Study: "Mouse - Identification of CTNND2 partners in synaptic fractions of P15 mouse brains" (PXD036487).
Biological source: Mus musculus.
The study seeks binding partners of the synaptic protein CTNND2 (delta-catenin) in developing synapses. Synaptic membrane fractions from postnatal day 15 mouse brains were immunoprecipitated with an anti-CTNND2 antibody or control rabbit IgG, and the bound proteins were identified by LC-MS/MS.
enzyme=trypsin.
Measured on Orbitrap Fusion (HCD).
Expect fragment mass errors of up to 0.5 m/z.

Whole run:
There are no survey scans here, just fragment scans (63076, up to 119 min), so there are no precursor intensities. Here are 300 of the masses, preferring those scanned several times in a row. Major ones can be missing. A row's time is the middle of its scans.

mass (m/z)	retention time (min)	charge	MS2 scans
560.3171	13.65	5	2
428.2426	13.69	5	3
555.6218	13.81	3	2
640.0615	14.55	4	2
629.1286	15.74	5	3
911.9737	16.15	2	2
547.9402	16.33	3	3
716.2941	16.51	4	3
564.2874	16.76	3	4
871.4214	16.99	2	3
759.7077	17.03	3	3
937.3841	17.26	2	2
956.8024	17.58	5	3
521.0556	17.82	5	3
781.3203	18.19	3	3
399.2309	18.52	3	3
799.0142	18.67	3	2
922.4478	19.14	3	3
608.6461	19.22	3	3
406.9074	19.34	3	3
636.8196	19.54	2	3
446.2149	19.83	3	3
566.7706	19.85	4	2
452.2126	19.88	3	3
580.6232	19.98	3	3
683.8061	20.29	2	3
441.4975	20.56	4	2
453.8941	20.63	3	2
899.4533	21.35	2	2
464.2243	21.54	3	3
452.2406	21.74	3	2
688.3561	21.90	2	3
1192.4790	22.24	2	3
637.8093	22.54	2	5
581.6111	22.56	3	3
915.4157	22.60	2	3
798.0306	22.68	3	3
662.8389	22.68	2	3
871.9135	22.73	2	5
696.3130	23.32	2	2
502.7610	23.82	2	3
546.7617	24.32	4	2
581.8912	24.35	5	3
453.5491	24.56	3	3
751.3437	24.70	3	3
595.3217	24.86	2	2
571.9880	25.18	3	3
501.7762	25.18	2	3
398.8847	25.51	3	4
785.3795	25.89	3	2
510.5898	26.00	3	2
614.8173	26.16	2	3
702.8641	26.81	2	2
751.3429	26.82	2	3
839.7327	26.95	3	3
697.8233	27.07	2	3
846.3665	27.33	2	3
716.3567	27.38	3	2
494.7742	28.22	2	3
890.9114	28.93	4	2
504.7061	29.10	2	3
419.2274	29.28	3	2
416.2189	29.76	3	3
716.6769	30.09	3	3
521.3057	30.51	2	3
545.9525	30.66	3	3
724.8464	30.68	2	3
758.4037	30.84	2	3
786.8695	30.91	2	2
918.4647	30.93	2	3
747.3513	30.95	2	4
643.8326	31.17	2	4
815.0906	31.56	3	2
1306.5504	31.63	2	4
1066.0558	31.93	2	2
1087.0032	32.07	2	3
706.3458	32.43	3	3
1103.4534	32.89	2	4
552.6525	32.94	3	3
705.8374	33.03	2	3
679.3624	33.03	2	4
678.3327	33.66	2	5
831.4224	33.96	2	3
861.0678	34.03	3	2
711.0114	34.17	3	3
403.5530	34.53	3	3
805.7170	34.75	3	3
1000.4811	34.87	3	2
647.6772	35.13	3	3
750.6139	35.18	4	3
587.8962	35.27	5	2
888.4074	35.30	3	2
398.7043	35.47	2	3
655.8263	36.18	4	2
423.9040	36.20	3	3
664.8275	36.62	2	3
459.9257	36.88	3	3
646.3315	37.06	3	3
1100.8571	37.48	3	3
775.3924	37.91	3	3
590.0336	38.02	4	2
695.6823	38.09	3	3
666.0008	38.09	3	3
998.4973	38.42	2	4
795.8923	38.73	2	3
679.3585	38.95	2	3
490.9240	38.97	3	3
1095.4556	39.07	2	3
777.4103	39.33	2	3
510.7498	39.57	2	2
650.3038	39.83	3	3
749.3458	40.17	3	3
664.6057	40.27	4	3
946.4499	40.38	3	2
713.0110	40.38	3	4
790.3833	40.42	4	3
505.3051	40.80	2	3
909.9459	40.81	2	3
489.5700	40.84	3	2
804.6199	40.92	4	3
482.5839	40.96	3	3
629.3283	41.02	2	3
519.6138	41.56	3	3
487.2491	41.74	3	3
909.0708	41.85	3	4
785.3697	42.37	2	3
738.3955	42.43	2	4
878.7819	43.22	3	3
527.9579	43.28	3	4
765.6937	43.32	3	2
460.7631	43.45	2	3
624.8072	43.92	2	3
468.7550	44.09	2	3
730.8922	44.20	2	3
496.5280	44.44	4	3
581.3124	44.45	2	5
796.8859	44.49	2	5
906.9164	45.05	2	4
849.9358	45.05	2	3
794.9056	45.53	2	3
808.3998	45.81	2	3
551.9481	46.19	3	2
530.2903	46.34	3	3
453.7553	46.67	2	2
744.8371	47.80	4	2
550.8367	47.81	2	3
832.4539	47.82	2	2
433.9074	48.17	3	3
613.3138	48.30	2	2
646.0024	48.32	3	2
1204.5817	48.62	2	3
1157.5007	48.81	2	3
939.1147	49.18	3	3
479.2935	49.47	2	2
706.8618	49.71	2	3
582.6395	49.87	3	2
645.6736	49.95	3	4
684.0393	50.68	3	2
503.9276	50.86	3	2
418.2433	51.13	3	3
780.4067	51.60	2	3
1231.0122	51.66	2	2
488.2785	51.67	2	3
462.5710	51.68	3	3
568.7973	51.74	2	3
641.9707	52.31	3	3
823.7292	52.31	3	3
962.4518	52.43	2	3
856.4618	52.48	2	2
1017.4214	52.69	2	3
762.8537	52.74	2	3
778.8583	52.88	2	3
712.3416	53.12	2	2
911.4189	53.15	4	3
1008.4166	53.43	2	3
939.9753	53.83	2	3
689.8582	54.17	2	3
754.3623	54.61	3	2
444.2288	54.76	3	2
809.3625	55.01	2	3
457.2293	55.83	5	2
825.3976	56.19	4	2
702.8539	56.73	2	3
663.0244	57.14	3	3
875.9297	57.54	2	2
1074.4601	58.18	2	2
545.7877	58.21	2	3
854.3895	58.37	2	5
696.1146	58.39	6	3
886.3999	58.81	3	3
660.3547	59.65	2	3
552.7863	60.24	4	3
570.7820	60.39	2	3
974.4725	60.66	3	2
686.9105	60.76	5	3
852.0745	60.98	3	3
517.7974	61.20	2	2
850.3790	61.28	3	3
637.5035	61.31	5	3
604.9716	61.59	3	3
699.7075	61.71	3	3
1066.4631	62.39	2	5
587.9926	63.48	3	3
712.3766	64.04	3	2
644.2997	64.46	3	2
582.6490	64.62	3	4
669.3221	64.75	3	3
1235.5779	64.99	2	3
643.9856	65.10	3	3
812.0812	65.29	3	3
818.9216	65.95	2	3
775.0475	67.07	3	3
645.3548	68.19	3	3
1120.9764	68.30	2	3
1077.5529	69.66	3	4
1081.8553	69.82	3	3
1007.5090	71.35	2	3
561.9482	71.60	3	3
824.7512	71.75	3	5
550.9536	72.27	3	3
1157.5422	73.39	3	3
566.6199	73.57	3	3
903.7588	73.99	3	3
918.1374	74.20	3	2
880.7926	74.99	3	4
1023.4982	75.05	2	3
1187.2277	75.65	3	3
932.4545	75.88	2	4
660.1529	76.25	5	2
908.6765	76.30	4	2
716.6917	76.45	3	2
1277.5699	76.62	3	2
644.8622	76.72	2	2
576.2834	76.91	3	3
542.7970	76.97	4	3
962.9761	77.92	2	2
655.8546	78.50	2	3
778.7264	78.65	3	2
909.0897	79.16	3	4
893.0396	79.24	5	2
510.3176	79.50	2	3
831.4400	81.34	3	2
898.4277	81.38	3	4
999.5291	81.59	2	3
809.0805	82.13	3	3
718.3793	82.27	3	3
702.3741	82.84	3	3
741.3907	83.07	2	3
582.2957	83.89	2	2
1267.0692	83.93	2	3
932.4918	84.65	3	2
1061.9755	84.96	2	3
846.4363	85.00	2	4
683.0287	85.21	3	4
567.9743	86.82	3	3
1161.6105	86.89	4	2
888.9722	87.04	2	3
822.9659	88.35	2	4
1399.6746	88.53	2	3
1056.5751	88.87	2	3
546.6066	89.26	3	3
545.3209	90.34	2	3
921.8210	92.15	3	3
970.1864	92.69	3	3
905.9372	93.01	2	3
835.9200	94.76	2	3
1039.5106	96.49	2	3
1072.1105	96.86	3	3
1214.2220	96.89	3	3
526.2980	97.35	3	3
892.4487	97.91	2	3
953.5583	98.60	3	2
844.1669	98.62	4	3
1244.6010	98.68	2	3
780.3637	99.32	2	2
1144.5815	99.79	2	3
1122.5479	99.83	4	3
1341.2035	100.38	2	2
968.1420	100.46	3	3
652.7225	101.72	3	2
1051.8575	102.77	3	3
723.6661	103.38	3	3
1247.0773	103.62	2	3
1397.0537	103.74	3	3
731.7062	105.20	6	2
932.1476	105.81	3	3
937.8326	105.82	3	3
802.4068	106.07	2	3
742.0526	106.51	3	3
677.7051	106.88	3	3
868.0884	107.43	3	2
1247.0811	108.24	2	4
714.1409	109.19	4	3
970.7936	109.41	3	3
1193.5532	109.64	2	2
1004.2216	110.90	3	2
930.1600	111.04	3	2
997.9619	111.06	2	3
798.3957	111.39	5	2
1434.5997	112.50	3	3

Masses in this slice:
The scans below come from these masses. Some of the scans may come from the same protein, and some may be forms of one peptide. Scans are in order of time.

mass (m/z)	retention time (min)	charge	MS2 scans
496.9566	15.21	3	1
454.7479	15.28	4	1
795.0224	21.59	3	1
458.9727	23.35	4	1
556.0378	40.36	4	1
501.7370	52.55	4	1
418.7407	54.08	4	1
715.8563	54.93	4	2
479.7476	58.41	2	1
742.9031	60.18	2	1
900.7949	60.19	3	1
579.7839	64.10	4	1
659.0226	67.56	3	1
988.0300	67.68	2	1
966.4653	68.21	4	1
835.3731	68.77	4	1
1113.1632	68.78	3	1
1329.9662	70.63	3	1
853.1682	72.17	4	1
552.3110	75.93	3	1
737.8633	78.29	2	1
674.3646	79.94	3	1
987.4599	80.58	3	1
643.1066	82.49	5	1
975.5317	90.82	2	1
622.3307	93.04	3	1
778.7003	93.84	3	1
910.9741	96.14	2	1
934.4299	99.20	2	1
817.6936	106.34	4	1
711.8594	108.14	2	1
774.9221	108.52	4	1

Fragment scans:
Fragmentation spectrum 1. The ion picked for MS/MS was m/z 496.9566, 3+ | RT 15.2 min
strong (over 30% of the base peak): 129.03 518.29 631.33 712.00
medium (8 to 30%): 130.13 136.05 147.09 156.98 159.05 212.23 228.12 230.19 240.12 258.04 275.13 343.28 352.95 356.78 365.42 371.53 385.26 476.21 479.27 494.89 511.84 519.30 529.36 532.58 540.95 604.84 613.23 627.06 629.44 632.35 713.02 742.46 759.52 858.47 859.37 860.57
Interpreted peaks: {"y1-18 or b2(2+)": 129.03, "y5": 518.29, "y6": 631.33, "b6-18(2+)": 356.78, "y5 13C": 519.30, "b5": 629.44, "y1": 147.09, "b2-17": 240.12, "y2": 275.13, "b3": 385.26, "y7": 759.52, "y8": 860.57, "b7": 858.47, "b7 13C": 859.37}
Top candidate: KQQLMTQISGVKK [confident, 99%]
Protein: Phosphodiesterase (Pde4b, B1AWC9)

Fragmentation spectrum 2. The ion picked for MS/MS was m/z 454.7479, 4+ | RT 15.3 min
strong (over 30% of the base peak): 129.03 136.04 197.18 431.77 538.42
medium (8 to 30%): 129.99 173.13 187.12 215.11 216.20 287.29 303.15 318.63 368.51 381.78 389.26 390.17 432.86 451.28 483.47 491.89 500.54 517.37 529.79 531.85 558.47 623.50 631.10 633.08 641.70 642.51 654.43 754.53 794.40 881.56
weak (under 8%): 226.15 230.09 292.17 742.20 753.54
Interpreted peaks: {"y1-18": 129.03, "imm Y": 136.04, "y5": 654.43, "y4": 517.37, "a2": 215.11, "y8(2+)": 491.89, "y2": 303.15, "y11-18(2+)": 633.08, "y7": 881.56, "b2-17": 226.15, "y6": 753.54}
Top candidate: EIYKDANTQVHTLRK [confident, 99%]
Protein: Formin-like protein 2 (Fmnl2, A2APV2)

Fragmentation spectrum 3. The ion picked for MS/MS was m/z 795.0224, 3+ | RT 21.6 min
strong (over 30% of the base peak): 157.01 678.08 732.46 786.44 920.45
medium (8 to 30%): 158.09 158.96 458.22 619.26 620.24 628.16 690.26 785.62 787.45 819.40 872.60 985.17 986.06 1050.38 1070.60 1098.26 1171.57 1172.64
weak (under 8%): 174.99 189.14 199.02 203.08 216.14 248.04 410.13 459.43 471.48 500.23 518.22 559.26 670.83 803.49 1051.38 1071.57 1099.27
Interpreted peaks: {"y7": 732.46, "y1-18": 157.01, "y20(2+)": 985.17, "y22(2+)": 1098.26, "y11": 1050.38, "y6": 619.26, "y8": 819.40, "y6 13C": 620.24, "y19(3+)": 628.16, "b2": 189.14, "y11 13C": 1051.38, "b6": 559.26, "y8(2+)": 410.13, "y1": 174.99}
Top candidate: STPESGESDKESVGSSSLGNEGSR [fairly confident, 90%]
Protein: OTU domain-containing protein 7B (Otud7b, B2RUR8)

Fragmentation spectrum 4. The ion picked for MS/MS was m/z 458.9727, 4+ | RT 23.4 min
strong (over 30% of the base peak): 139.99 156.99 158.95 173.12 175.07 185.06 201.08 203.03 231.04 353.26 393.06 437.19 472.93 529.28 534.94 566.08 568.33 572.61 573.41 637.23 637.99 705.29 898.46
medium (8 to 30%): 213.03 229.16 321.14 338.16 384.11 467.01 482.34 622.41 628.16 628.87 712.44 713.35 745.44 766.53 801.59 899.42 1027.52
Interpreted peaks: {"y4": 568.33, "y12(3+)": 472.93, "y3": 437.19, "a2": 203.03, "y1": 175.07, "y14(3+)": 534.94, "y5(2+)": 353.26, "b2": 231.04, "y1-18": 156.99, "y5": 705.29, "y2": 338.16, "y2-17": 321.14, "y13(2+)": 766.53, "b2-18": 213.03}
Top candidate: TEADGRVVEGNHMVYR [confident, 99%]
Protein: Cytohesin-2 (Cyth2, P63034)

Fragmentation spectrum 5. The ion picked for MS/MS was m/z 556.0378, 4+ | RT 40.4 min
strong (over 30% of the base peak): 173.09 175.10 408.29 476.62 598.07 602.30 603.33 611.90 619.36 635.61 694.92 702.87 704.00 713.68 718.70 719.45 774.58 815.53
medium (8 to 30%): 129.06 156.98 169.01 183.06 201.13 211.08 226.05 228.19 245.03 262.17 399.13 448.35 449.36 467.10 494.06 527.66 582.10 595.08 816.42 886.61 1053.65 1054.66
Interpreted peaks: {"y6": 619.36, "b13(2+)": 704.00, "b13-18(2+)": 694.92, "b11(2+)": 611.90, "y7": 718.70, "y8": 815.53, "a2": 173.09, "y1": 175.10, "y8(2+) or b11(3+)": 408.29, "b2": 201.13, "y4": 448.35, "y8 13C": 816.42, "b2-18": 183.06, "y2": 262.17, "y2-17": 245.03}
Top candidate: SIEDLHRGSNLPSPVGNSVSR [fairly confident, 90%]
Protein: Formin-like protein 2 (Fmnl2, A2APV2)

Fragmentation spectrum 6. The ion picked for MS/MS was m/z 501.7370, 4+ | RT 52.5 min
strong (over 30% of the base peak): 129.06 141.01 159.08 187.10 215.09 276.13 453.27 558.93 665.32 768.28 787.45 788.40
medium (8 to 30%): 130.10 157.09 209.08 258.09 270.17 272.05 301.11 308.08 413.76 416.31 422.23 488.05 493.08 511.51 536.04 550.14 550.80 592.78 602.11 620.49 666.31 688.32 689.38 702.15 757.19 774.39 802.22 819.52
Interpreted peaks: {"imm W": 159.08, "y7(2+)": 453.27, "y9(2+)": 558.93, "y5": 665.32, "y2": 276.13, "y6": 768.28, "a2": 272.05, "y1-18": 157.09, "y12(3+)": 511.51, "y5 13C": 666.31, "y13(2+)": 802.22, "y2-18": 258.09, "b8(2+)": 493.08}
Top candidate: IWTAHYDPNHCFIETR selected as M+1 [confident, 98%]
Protein: Alpha-1,3/1,6-mannosyltransferase ALG2 (Alg2, Q9DBE8)

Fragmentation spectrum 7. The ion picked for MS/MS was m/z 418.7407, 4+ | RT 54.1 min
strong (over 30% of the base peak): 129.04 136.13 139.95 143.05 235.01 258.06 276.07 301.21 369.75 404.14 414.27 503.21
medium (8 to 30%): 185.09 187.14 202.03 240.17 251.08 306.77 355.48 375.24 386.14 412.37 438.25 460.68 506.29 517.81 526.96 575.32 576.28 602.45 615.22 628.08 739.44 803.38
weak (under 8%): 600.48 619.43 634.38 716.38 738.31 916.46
Interpreted peaks: {"y1-18": 129.04, "imm Y": 136.13, "y4": 503.21, "y2": 276.07, "y3": 404.14, "prec-18(4+)": 414.27, "a2": 202.03, "b9-18(2+)": 526.96, "b5-17 or b10-18(2+)": 576.28, "y7": 803.38, "b5-18": 575.32, "y3-18": 386.14, "y5": 602.45, "b6-17": 739.44, "y6": 716.38, "b6-18": 738.31, "y8": 916.46}
Top candidate: QTLLHYISNVVKEK [confident, 99%]
Protein: Formin-like protein 2 (Fmnl2, A2APV2)

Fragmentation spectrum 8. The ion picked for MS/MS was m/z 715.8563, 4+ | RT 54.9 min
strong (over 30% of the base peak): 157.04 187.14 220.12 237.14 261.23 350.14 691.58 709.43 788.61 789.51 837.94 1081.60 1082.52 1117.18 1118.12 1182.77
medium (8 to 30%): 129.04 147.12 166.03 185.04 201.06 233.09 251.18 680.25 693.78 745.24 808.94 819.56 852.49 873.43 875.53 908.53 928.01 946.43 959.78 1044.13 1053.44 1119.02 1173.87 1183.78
Interpreted peaks: {"b2": 237.14, "y19(2+)": 1117.18, "y20(2+)": 1182.77, "b3 or b6(2+)": 350.14, "y18(2+)": 1081.60, "y21(3+)": 837.94, "y22(3+)": 875.53, "y1-18": 129.04, "y19(3+)": 745.24, "y1": 147.12, "y17-18(2+)": 1044.13, "y5": 680.25, "y7": 946.43, "y17(2+)": 1053.44, "b16(2+)": 908.53}
Top candidate: VHLFMAGGYDDRIPENVEHYKELK [fairly confident, 90%]
Protein: Alpha-1,3/1,6-mannosyltransferase ALG2 (Alg2, Q9DBE8)

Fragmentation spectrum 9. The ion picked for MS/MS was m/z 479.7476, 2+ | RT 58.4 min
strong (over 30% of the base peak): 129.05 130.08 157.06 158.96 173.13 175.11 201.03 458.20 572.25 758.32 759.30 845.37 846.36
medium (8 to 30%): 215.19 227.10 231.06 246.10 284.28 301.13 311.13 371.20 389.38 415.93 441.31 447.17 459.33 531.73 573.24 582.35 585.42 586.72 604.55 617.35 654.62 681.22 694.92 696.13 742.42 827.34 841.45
Interpreted peaks: {"y6": 845.37, "imm W": 158.96, "y5": 758.32, "y3": 458.20, "y1-18": 157.06, "y4": 572.25, "b2": 201.03, "y1": 175.11, "a2": 173.13, "y6 13C": 846.36, "y5 13C": 759.30, "y3 13C": 459.33, "y4 13C": 573.24, "y6-18": 827.34}
Top candidate: ISWNPWR [fairly confident, 95%]
Protein: Proline-rich transmembrane protein 3 (Prrt3, Q6PE13)

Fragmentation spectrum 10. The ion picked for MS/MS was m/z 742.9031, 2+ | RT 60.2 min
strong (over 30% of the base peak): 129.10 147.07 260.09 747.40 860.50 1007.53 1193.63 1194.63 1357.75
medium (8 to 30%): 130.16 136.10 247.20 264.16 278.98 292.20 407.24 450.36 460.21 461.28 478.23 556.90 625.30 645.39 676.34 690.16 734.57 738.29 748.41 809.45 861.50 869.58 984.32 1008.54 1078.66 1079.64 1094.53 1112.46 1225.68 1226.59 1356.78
Interpreted peaks: {"y1-18": 129.10, "y11": 1193.63, "y7": 747.40, "y9": 1007.53, "y11 13C": 1194.63, "y1": 147.07, "y8": 860.50, "y2": 260.09, "y12": 1356.78, "b11": 1225.68, "b3": 407.24, "y4 or b4-18": 460.21, "b6": 738.29, "y10": 1078.66, "b10": 1112.46, "y7 13C": 748.41, "b2": 292.20, "y6": 676.34, "b11 13C": 1226.59, "y8 13C": 861.50, "b7": 809.45, "y10 13C": 1079.64, "b4": 478.23, "b5": 625.30, "b10-18": 1094.53, "imm Y": 136.10, "a2": 264.16, "a4": 450.36, "b10(2+)": 556.90}
Top candidate: KYDAFLASESLIK [confident, 99%]
Protein: Large ribosomal subunit protein uL1 (Rpl10a, P53026)

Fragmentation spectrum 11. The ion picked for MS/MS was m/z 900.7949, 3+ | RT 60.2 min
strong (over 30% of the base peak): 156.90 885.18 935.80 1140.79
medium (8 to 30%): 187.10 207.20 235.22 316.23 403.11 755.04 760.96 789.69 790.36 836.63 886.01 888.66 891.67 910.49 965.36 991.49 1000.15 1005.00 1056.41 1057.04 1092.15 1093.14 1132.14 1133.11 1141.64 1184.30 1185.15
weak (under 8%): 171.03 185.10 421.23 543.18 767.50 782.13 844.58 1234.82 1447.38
Interpreted peaks: {"y23(2+)": 1140.79, "y18(2+)": 885.18, "y19(2+)": 935.80, "y20(2+)": 1000.15, "y24(2+)": 1184.30, "y23(3+)": 760.96, "b3-18": 316.23, "y9": 910.49, "y21(2+)": 1056.41, "y20-17(2+) or y20-18(2+)": 991.49, "y17(2+)": 836.63, "y22(2+)": 1092.15, "b2": 235.22, "b4-18": 403.11, "b16(2+)": 790.36, "a2": 207.20, "b4": 421.23}
Top candidate: FSVSPALETPGPPARAPDARPAGPVEN [fairly confident, 90%]
Protein: Serine/threonine-protein kinase LMTK3 (Lmtk3, Q5XJV6)

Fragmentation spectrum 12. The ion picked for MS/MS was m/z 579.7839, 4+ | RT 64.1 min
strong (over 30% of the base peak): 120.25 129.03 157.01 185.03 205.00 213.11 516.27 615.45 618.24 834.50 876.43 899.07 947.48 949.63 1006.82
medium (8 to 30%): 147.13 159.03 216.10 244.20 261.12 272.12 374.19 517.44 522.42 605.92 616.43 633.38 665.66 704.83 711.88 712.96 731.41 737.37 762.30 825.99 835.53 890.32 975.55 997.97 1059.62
Interpreted peaks: {"y14(2+)": 834.50, "y1-18": 129.03, "b2": 205.00, "y17(2+)": 1006.82, "y15(2+)": 899.07, "imm F": 120.25, "y5": 618.24, "y16(2+)": 949.63, "y1": 147.13, "y16(3+)": 633.38, "y2-17": 244.20, "y2": 261.12, "b7": 762.30, "y6": 731.41, "y9": 1059.62, "y3": 374.19}
Top candidate: FGVNTENEDHLAKELEDLNK selected as M+1 [confident, 98%]
Protein: Phosphodiesterase (Pde4b, B1AWC9)

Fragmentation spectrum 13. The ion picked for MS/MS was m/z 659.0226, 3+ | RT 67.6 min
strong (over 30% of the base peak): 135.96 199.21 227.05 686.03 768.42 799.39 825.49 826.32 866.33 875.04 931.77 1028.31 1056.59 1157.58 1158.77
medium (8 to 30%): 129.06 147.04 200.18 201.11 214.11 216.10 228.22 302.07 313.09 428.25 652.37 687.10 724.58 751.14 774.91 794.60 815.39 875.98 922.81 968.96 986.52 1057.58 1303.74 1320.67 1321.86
Interpreted peaks: {"a2": 199.21, "b2": 227.05, "y15(2+)": 875.04, "y14(2+)": 825.49, "imm Y": 135.96, "y10": 1157.58, "y6": 799.39, "y13(2+)": 768.42, "y16(2+)": 931.77, "y10 13C": 1158.77, "y9": 1056.59, "y1": 147.04, "y11": 1320.67, "y1-18": 129.06, "y9 13C": 1057.58, "y5": 652.37}
Top candidate: ILVNSQYTASVFKETFK [confident, 99%]
Protein: Alpha-1,3/1,6-mannosyltransferase ALG2 (Alg2, Q9DBE8)

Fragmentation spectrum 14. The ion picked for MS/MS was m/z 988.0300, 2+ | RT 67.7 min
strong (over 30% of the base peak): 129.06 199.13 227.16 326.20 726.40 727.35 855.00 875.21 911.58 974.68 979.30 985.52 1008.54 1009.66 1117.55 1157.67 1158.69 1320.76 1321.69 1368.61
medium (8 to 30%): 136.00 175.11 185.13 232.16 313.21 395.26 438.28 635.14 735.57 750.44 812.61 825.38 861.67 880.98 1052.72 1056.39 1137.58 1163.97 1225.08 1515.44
The same neutral mass as scan 13, at another charge and at about the same time. Recurring here: scan 13's b2, y9, y10, y11, y14(2+) and y15(2+).
Interpreted peaks: {"b2": 227.16, "b13(2+)": 726.40, "a2": 199.13, "y10": 1157.67, "prec-18(2+)": 979.30, "y11": 1320.76, "y15(2+)": 875.21, "y8": 985.52, "b3": 326.20, "y11 13C": 1321.69, "y10 13C": 1158.69, "y1-18": 129.06, "y3": 395.26, "y14(2+)": 825.38, "y9": 1056.39, "imm Y": 136.00}
Top candidate: ILVNSQYTASVFKETFK [confident, 99%]
Protein: Alpha-1,3/1,6-mannosyltransferase ALG2 (Alg2, Q9DBE8)

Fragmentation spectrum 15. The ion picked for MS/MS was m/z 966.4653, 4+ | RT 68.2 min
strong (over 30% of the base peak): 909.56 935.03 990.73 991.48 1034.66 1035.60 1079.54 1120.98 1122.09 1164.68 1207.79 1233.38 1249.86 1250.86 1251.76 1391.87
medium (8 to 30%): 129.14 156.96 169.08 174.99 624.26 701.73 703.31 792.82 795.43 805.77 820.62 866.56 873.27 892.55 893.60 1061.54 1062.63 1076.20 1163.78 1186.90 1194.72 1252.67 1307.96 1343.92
Interpreted peaks: no assignments
Top candidate: none found

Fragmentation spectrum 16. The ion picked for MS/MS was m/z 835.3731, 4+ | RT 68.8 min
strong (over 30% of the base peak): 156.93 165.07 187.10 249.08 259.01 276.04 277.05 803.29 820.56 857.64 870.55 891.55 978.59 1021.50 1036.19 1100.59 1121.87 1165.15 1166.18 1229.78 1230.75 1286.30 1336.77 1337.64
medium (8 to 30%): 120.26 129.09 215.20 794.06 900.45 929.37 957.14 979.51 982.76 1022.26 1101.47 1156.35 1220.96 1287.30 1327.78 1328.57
Interpreted peaks: {"b2": 276.04, "y21(2+)": 1165.15, "y22(2+)": 1229.78, "y24(2+)": 1336.77, "y23(2+)": 1286.30, "y16(2+)": 870.55, "y27(3+)": 1021.50, "y24(3+)": 891.55, "y19(2+)": 1036.19, "y18(2+)": 978.59, "y20(2+)": 1100.59, "y22-17(2+) or y22-18(2+)": 1220.96, "y24-18(2+)": 1327.78, "y25(3+)": 929.37, "y21-18(2+) or y21-17(2+)": 1156.35, "imm F": 120.26, "y1-18": 129.09}
Top candidate: FQFELTLEEEDSEGPEKEGEGHSYFSSTK selected as M+2 [fairly confident, 90%]
Protein: Phosphodiesterase (Pde4b, B1AWC9)

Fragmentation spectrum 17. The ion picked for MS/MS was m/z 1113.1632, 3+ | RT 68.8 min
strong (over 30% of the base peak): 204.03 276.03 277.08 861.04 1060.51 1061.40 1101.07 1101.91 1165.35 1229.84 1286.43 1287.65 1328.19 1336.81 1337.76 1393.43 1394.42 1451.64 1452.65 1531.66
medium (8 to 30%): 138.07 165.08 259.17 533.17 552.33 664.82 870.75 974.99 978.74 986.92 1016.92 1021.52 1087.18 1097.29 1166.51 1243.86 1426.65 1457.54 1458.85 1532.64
Interpreted peaks: {"b2": 276.03, "y27(2+)": 1531.66, "y24(2+)": 1336.81, "b18-18(2+)": 1060.51, "y22(2+)": 1229.84, "y23(2+)": 1286.43, "y21(2+)": 1165.35, "b12-17": 1451.64, "y25(2+)": 1393.43, "b12-17 13C": 1452.65, "b2-17": 259.17, "y27(3+)": 1021.52, "y26(2+)": 1457.54, "b4": 552.33, "y18(2+)": 978.74, "y16(2+)": 870.75, "y12(2+)": 664.82}
Top candidate: FQFELTLEEEDSEGPEKEGEGHSYFSSTK selected as M+1 [fairly confident, 90%]
Protein: Phosphodiesterase (Pde4b, B1AWC9)

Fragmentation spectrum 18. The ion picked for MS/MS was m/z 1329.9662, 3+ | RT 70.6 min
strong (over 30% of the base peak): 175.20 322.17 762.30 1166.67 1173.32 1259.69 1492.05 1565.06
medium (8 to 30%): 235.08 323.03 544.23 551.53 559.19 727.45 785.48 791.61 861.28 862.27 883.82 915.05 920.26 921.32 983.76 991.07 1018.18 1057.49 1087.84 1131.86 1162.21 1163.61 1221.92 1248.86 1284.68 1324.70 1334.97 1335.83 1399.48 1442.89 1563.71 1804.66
Interpreted peaks: {"y1": 175.20, "b13-18": 1173.32, "y15(2+)": 883.82, "a13": 1163.61, "y24(2+)": 1334.97, "y9(2+)": 551.53, "y5-17": 544.23, "y13-18 or y29(2+)": 1563.71, "y13(2+)": 791.61, "y12(2+)": 727.45, "y17(2+)": 983.76}
Top candidate: VDGVADGFTGSGQQTGTSVEQTVIAQSQHHQQFLDASR selected as M+1 [doubtful, 15%]; alternatively VDGVADGFTGSGQQTGTSVEQTVIAQ[Deamidated]SQHHQQFLDASR [doubtful, 15%]; alternatively VDGVADGFTGSGQQTGTSVEQ[Deamidated]TVIAQSQHHQQFLDASR [doubtful, 5%]; alternatively VDGVADGFTGSGQQTGTSVEQTVIAQSQ[Deamidated]HHQQFLDASR [doubtful, 5%]
Protein: Transcription factor RFX3 (Rfx3, P48381), if the peptide is right

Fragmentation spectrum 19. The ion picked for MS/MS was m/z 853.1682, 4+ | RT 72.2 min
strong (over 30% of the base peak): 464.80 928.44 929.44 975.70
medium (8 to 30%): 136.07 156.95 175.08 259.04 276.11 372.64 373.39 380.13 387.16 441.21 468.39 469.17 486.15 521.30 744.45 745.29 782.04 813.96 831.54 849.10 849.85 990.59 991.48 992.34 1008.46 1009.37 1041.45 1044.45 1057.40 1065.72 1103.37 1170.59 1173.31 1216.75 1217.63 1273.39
Interpreted peaks: {"y8": 928.44, "y25(3+)": 975.70, "y8 13C": 929.44, "y8(2+)": 464.80, "y18(2+)": 1065.72, "b4": 387.16, "y21(2+)": 1216.75, "y17(2+)": 992.34, "b5-17": 469.17, "y14(2+)": 813.96, "y20(2+)": 1173.31, "y6": 744.45, "y7": 831.54, "b3": 259.04, "y9(2+)": 521.30, "imm Y": 136.07, "y9": 1041.45, "y1": 175.08, "y22(2+)": 1273.39, "y10": 1170.59, "y6(2+)": 372.64, "b5": 486.15}
Top candidate: SGNQVSEYISNTFLDKQNDVEIPSPTQKDR [fairly confident, 90%]
Protein: Phosphodiesterase (Pde4b, B1AWC9)

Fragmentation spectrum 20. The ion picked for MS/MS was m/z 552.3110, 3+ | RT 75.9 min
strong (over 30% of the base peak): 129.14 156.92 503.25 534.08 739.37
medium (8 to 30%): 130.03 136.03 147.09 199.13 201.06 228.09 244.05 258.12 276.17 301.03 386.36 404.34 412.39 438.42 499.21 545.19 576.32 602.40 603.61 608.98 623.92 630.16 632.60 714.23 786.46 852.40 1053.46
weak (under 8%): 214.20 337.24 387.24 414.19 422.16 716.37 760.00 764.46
Compared with scan 7, this peptide measures about 17.02 Da lighter. Shared peaks include scan 7's y2, y3, y4, y5 and y6.
Interpreted peaks: {"y4": 503.25, "y1-18": 129.14, "b6": 739.37, "b5": 576.32, "y10(2+)": 608.98, "y3": 404.34, "y2-18": 258.12, "b7": 852.40, "y7-17": 786.46, "y5": 602.40, "b9": 1053.46, "y2": 276.17, "y1": 147.09, "imm Y": 136.03, "b4-17": 422.16, "y6": 716.37}
Top candidate: [Gln->pyro-Glu]-QTLLHYISNVVKEK [confident, 99%]
Protein: Formin-like protein 2 (Fmnl2, A2APV2)

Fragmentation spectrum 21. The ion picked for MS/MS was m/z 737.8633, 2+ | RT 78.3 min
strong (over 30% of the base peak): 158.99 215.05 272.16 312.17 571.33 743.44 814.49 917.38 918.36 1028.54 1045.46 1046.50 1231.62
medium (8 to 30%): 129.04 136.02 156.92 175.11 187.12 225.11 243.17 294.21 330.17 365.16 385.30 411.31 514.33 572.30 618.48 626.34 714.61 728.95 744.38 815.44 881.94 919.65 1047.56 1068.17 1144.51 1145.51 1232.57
Interpreted peaks: {"y9": 1045.46, "y8": 917.38, "a2": 215.05, "y2": 272.16, "y9 13C": 1046.50, "y8 13C": 918.36, "b3-18": 312.17, "y4": 571.33, "imm W": 158.99, "y7": 814.49, "y6": 743.44, "y11": 1231.62, "y10": 1144.51, "b4-18": 411.31, "y1": 175.11, "b2": 243.17, "y11 13C": 1232.57, "y6 13C": 744.38, "y10 13C": 1145.51, "b2-18": 225.11, "y7 13C": 815.44, "y9-18(2+)": 514.33, "y4 13C": 572.30, "y3": 385.30, "b3": 330.17}
Top candidate: ELSVQCAGDWLPR selected as M+1 [confident, 99%]
Protein: Alpha-1,3/1,6-mannosyltransferase ALG2 (Alg2, Q9DBE8)

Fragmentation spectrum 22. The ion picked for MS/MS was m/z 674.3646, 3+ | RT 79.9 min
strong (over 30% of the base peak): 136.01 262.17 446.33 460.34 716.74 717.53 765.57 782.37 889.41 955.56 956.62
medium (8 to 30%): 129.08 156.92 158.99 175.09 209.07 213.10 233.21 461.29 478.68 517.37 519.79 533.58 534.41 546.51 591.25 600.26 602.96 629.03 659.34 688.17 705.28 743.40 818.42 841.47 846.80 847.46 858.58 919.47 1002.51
Interpreted peaks: {"b7(2+)": 460.34, "y8": 955.56, "b6": 782.37, "imm Y": 136.01, "y8 13C": 956.62, "y6": 743.40, "y8(2+)": 478.68, "b7": 919.47, "a1 or b2(2+)": 129.08, "y4": 517.37, "y7": 858.58, "b8(2+)": 533.58, "y7-17": 841.47, "y1": 175.09}
Top candidate: RVLFYCHFPDLLLTQR [confident, 99%]
Protein: Alpha-1,3/1,6-mannosyltransferase ALG2 (Alg2, Q9DBE8)

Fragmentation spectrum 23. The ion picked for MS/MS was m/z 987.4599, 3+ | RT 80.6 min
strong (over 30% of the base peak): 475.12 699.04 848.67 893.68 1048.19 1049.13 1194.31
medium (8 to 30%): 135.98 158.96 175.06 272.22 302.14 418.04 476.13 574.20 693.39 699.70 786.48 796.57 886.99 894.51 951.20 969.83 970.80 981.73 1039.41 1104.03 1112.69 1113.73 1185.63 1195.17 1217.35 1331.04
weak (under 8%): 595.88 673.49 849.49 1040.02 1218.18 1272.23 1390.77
Interpreted peaks: {"y17(2+)": 1048.19, "y17(3+)": 699.04, "y19(2+)": 1194.31, "y21(3+)": 848.67, "b4": 475.12, "y14(2+)": 893.68, "b5": 574.20, "y18(2+)": 1112.69, "y18-17(2+) or y18-18(2+)": 1104.03, "y1": 175.06, "y12(2+)": 786.48, "y15(2+) or b16(2+)": 951.20, "y22(3+)": 886.99, "prec-18(3+)": 981.73, "y19(3+)": 796.57, "imm Y": 135.98, "b3": 418.04, "b4 13C": 476.13, "y17-17(2+)": 1040.02, "y10(2+)": 673.49, "y21(2+)": 1272.23, "y14(3+)": 595.88}
Top candidate: [Acetyl]-MEDGVYEPPDLTPEERMELENIRR [fairly confident, 90%]
Protein: Cytohesin-2 (Cyth2, P63034)

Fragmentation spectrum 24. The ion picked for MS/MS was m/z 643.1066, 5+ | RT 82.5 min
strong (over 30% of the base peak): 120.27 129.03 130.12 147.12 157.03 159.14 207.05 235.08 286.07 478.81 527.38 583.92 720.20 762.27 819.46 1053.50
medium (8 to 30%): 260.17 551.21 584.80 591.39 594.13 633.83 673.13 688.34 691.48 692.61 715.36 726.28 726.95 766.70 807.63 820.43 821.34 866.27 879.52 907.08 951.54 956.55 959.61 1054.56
Interpreted peaks: {"y9(2+) or y14(3+)": 527.38, "y1-18": 129.03, "y10(2+)": 583.92, "a2": 207.05, "y7": 819.46, "y9": 1053.50, "b2": 235.08, "imm F": 120.27, "y1": 147.12, "y8(2+)": 478.81, "y6": 688.34, "y8": 956.55, "y13(2+)": 726.28, "y9 13C": 1054.56, "y16(3+)": 594.13, "y7 13C": 820.43, "y15(3+)": 551.21, "y2": 260.17}
Top candidate: FSVCVLGDQQHCDEAKAVDIPHMDIEALK [fairly confident, 90%]
Protein: a variant or close relative of Large ribosomal subunit protein uL1 (Rpl10a, P53026)

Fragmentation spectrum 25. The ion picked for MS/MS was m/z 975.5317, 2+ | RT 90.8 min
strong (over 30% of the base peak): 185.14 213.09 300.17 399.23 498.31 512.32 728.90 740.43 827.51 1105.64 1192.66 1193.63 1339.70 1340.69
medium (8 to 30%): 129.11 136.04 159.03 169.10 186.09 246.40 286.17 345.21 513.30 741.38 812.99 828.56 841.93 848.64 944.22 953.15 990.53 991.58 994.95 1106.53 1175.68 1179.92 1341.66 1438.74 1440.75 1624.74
Interpreted peaks: {"y12": 1339.70, "y11": 1192.66, "b2": 213.09, "y12 13C": 1340.69, "a2": 185.14, "y11 13C": 1193.63, "y7": 740.43, "b5": 512.32, "y8": 827.51, "y10": 1105.64, "imm Y": 136.04, "y15": 1624.74, "y13": 1438.74, "y3": 345.21, "y15(2+)": 812.99, "y9": 990.53, "y10 13C": 1106.53, "y8 13C": 828.56, "y1-18": 129.11, "y7 13C": 741.38, "y11-17": 1175.68, "b5 13C": 513.30}
Top candidate: VILGEVFSDYSPAQVVVK [confident, 99%]
Protein: Serine/threonine-protein kinase LMTK3 (Lmtk3, Q5XJV6)

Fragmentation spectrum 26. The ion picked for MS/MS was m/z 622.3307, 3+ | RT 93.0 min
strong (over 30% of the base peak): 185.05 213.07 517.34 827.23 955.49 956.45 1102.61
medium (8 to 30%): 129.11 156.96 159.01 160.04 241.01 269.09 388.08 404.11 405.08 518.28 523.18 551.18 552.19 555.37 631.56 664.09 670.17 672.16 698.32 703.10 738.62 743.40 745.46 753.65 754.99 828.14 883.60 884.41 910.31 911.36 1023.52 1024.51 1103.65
Relative to scan 22, this peptide measures about 156.10 Da lighter. Recurring here: scan 22's y4, y6 and y8.
Interpreted peaks: {"y8": 955.49, "a2": 185.05, "y13(2+)": 827.23, "y8 13C": 956.45, "y4": 517.34, "y9": 1102.61, "b2": 213.07, "y3": 404.11, "y12(2+)": 753.65, "y6": 743.40, "y9 13C": 1103.65, "y11(2+)": 672.16, "y1-18": 156.96, "y14(2+)": 883.60, "b7": 910.31, "b4": 523.18}
Top candidate: VLFYCHFPDLLLTQR [confident, 99%]
Protein: Alpha-1,3/1,6-mannosyltransferase ALG2 (Alg2, Q9DBE8)

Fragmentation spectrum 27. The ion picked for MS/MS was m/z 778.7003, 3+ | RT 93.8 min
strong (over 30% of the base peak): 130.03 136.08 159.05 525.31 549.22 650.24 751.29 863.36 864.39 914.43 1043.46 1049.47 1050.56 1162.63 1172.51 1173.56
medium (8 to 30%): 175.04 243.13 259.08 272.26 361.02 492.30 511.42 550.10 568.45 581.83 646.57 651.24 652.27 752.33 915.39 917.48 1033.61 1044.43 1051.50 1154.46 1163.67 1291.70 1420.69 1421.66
Interpreted peaks: {"b7": 863.36, "b8": 1049.47, "y10": 1172.51, "y7": 751.29, "y5": 549.22, "y6": 650.24, "y8": 914.43, "imm W": 159.05, "b8(2+)": 525.31, "imm Y": 136.08, "y10 13C": 1173.56, "y9": 1043.46, "b8 13C": 1050.56, "b7 13C": 864.39, "b9": 1162.63, "y1": 175.04, "y8 13C": 915.39, "y7 13C": 752.33, "y3": 361.02, "y6 13C": 651.24, "b11": 1420.69, "y10-18": 1154.46, "b10": 1291.70, "b9 13C": 1163.67, "b10(2+)": 646.57, "y4": 492.30, "y9 13C": 1044.43, "b11 13C": 1421.66, "y5 13C": 550.10, "b9(2+)": 581.83}
Top candidate: FYRAPIDWIEEYTTGMADR [confident, 99%]
Protein: Alpha-1,3/1,6-mannosyltransferase ALG2 (Alg2, Q9DBE8)

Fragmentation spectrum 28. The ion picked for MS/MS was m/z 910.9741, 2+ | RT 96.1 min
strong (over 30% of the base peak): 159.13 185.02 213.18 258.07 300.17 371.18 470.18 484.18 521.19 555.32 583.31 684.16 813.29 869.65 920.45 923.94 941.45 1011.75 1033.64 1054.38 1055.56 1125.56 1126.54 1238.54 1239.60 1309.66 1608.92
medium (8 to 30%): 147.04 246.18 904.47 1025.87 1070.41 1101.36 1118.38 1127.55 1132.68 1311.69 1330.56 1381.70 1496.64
Interpreted peaks: {"a2": 185.02, "y10": 1125.56, "b2": 213.18, "y9": 1054.38, "y10 13C": 1126.54, "a6": 555.32, "y5": 521.19, "y9 13C": 1055.56, "y11": 1238.54, "y15": 1608.92, "y12": 1309.66, "y8": 941.45, "y6": 684.16, "y7": 813.29, "b6": 583.31, "y2": 246.18, "y1": 147.04}
Top candidate: LVLDAALALQEYGCDVK [confident, 99%]
Protein: Alpha-1,3/1,6-mannosyltransferase ALG2 (Alg2, Q9DBE8)

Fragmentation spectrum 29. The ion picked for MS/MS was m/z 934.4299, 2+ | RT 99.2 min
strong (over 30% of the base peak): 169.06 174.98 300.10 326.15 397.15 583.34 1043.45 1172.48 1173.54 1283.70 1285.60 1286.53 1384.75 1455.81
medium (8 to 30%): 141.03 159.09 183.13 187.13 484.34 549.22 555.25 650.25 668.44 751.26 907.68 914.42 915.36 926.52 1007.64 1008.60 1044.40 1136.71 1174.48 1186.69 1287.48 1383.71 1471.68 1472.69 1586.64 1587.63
Compared with scan 27, this peptide measures about 466.23 Da lighter. Recurring here: scan 27's y1, y5, y6, y7, y8, y9 and y10. Moved by the same mass: scan 27's b7 to 397.15 (b4 here), b8 to 583.34 (b5 here).
Interpreted peaks: {"y10": 1172.48, "y10 13C": 1173.54, "y11": 1285.60, "b2": 169.06, "b4": 397.15, "b5": 583.34, "y9": 1043.45, "y11 13C": 1286.53, "y1": 174.98, "y8": 914.42, "a2": 141.03, "y7": 751.26, "a5": 555.25, "y5": 549.22, "y8 13C": 915.36, "a6": 668.44, "y9 13C": 1044.40, "y12": 1471.68, "y6": 650.25, "y13": 1586.64, "imm W": 159.09}
Top candidate: APIDWIEEYTTGMADR [confident, 99%]
Protein: Alpha-1,3/1,6-mannosyltransferase ALG2 (Alg2, Q9DBE8)

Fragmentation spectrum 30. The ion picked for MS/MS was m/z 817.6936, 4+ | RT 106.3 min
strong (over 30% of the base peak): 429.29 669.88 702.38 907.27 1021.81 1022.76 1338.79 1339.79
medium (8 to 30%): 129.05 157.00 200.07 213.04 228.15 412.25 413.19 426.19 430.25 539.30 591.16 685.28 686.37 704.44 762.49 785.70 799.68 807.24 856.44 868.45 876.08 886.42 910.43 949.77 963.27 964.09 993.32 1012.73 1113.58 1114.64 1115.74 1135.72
Interpreted peaks: {"y19(2+)": 1021.81, "y4": 429.29, "b6": 702.38, "y12 13C": 1339.79, "y12": 1338.79, "y12(2+)": 669.88, "y17(2+)": 949.77, "b5": 539.30, "y18(2+)": 993.32, "y16(2+)": 876.08, "b10": 1113.58, "y24(3+)": 856.44, "y4-17": 412.25, "y4 13C": 430.25, "b4": 426.19, "b6-17": 685.28, "y1-18": 129.05, "b10 13C": 1114.64, "b8": 886.42, "y19-18(2+)": 1012.73, "b8-18": 868.45}
Top candidate: NPDVLYPSLNIGSFDLAIPEKIDDLVPKGK [fairly confident, 90%]
Protein: Alpha-1,3/1,6-mannosyltransferase ALG2 (Alg2, Q9DBE8)

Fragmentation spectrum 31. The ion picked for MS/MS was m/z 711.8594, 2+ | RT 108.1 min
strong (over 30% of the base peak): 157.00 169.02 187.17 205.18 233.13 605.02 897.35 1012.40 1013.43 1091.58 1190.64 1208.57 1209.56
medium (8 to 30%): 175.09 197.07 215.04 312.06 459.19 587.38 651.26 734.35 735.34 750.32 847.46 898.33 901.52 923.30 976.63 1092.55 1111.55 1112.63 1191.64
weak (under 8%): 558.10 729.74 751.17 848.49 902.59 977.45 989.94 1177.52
Interpreted peaks: {"y8": 1012.40, "y10(2+)": 605.02, "a2": 187.17, "y10": 1208.57, "y8 13C": 1013.43, "y10 13C": 1209.56, "y1-18": 157.00, "y7": 897.35, "b3": 312.06, "b2-18": 197.07, "y5": 651.26, "y9": 1111.55, "b2": 215.04, "b8": 901.52, "y6": 750.32, "y9 13C": 1112.63, "y1": 175.09, "y7 13C": 898.33, "b8 13C": 902.59, "y6 13C": 751.17}
Top candidate: TLPVDFVECLMR [confident, 99%]
Protein: Formin-like protein 2 (Fmnl2, A2APV2) (or a close relative)

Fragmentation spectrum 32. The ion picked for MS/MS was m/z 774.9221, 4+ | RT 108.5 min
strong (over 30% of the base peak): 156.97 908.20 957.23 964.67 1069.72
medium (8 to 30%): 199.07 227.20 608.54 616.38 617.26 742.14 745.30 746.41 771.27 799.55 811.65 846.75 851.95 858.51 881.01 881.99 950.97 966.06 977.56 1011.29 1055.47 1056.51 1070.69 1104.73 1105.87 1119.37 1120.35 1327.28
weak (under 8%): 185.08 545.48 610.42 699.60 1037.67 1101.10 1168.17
Interpreted peaks: {"y1-18": 156.97, "y18(2+)": 964.67, "y9": 957.23, "b19(2+)": 1069.72, "y17(2+)": 908.20, "b20(2+)": 1119.37, "b7": 881.01, "y16(2+)": 851.95, "b7 13C": 881.99}
Top candidate: QPLEREQCLALLALGARLYVGGTEELPR selected as M+1 [fairly confident, 90%]
Protein: ubiquitinyl hydrolase 1 (Usp35, M0QWN7)

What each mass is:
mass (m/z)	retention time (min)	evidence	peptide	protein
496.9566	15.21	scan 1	KQQLMTQISGVKK	Pde4b
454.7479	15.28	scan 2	EIYKDANTQVHTLRK	Fmnl2
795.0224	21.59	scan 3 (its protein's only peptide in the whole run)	STPESGESDKESVGSSSLGNEGSR	Otud7b (rests on one peptide)
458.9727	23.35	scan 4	TEADGRVVEGNHMVYR	Cyth2
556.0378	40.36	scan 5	SIEDLHRGSNLPSPVGNSVSR	Fmnl2
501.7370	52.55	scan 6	IWTAHYDPNHCFIETR selected as M+1	Alg2
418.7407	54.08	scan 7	QTLLHYISNVVKEK	Fmnl2
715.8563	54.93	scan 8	VHLFMAGGYDDRIPENVEHYKELK	Alg2
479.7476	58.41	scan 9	ISWNPWR	Prrt3
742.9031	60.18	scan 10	KYDAFLASESLIK	Rpl10a
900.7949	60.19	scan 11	FSVSPALETPGPPARAPDARPAGPVEN	Lmtk3
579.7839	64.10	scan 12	FGVNTENEDHLAKELEDLNK selected as M+1	Pde4b
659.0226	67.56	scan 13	ILVNSQYTASVFKETFK	Alg2
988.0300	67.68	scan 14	ILVNSQYTASVFKETFK	Alg2
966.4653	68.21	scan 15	unlabelled	-
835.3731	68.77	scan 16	FQFELTLEEEDSEGPEKEGEGHSYFSSTK selected as M+2	Pde4b
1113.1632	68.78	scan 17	FQFELTLEEEDSEGPEKEGEGHSYFSSTK selected as M+1	Pde4b
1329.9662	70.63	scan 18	VDGVADGFTGSGQQTGTSVEQTVIAQSQHHQQFLDASR selected as M+1 (only a guess)	Rfx3, if the peptide is right
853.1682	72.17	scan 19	SGNQVSEYISNTFLDKQNDVEIPSPTQKDR	Pde4b
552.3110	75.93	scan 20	[Gln->pyro-Glu]-QTLLHYISNVVKEK	Fmnl2
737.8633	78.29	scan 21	ELSVQCAGDWLPR selected as M+1	Alg2
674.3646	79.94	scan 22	RVLFYCHFPDLLLTQR	Alg2
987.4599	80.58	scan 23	[Acetyl]-MEDGVYEPPDLTPEERMELENIRR	Cyth2
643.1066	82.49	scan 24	FSVCVLGDQQHCDEAKAVDIPHMDIEALK	a variant or close relative of Rpl10a
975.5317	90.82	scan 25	VILGEVFSDYSPAQVVVK	Lmtk3
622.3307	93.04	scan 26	VLFYCHFPDLLLTQR	Alg2
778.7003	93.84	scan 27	FYRAPIDWIEEYTTGMADR	Alg2
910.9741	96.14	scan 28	LVLDAALALQEYGCDVK	Alg2
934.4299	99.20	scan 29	APIDWIEEYTTGMADR	Alg2
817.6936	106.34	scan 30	NPDVLYPSLNIGSFDLAIPEKIDDLVPKGK	Alg2
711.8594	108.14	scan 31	TLPVDFVECLMR	Fmnl2 (or a close relative)
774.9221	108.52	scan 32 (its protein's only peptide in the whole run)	QPLEREQCLALLALGARLYVGGTEELPR selected as M+1	Usp35 (rests on one peptide)

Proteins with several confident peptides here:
- Scans 1, 12, 16, 17 and 19: 4 peptides of Phosphodiesterase (Pde4b, B1AWC9). These scans cover residues 267-296, 301-313, 328-347 and 678-706 of its 736 residues.
- Scans 2, 5, 7, 20 and 31: 4 peptides of Formin-like protein 2 (Fmnl2, A2APV2). These scans cover residues 171-191, 439-453, 726-737 and 860-873 of its 1086 residues. 1 of the peptides could also come from a close relative.
- Scans 4 and 23: 2 peptides of Cytohesin-2 (Cyth2, P63034). These scans cover residues 1-24 and 340-355 of its 400 residues.
- Scans 6, 8, 13, 14, 21, 22, 26, 27, 28, 29 and 30: 10 peptides of Alpha-1,3/1,6-mannosyltransferase ALG2 (Alg2, Q9DBE8). These scans cover residues 32-77, 132-147, 154-189, 195-224 and 262-285 of its 415 residues.
- Scans 10 and 24: 2 peptides of Large ribosomal subunit protein uL1 (Rpl10a, P53026) or of its close relatives.
- Scans 11 and 25: 2 peptides of Serine/threonine-protein kinase LMTK3 (Lmtk3, Q5XJV6). These scans cover residues 147-164 and 1398-1424 of its 1424 residues.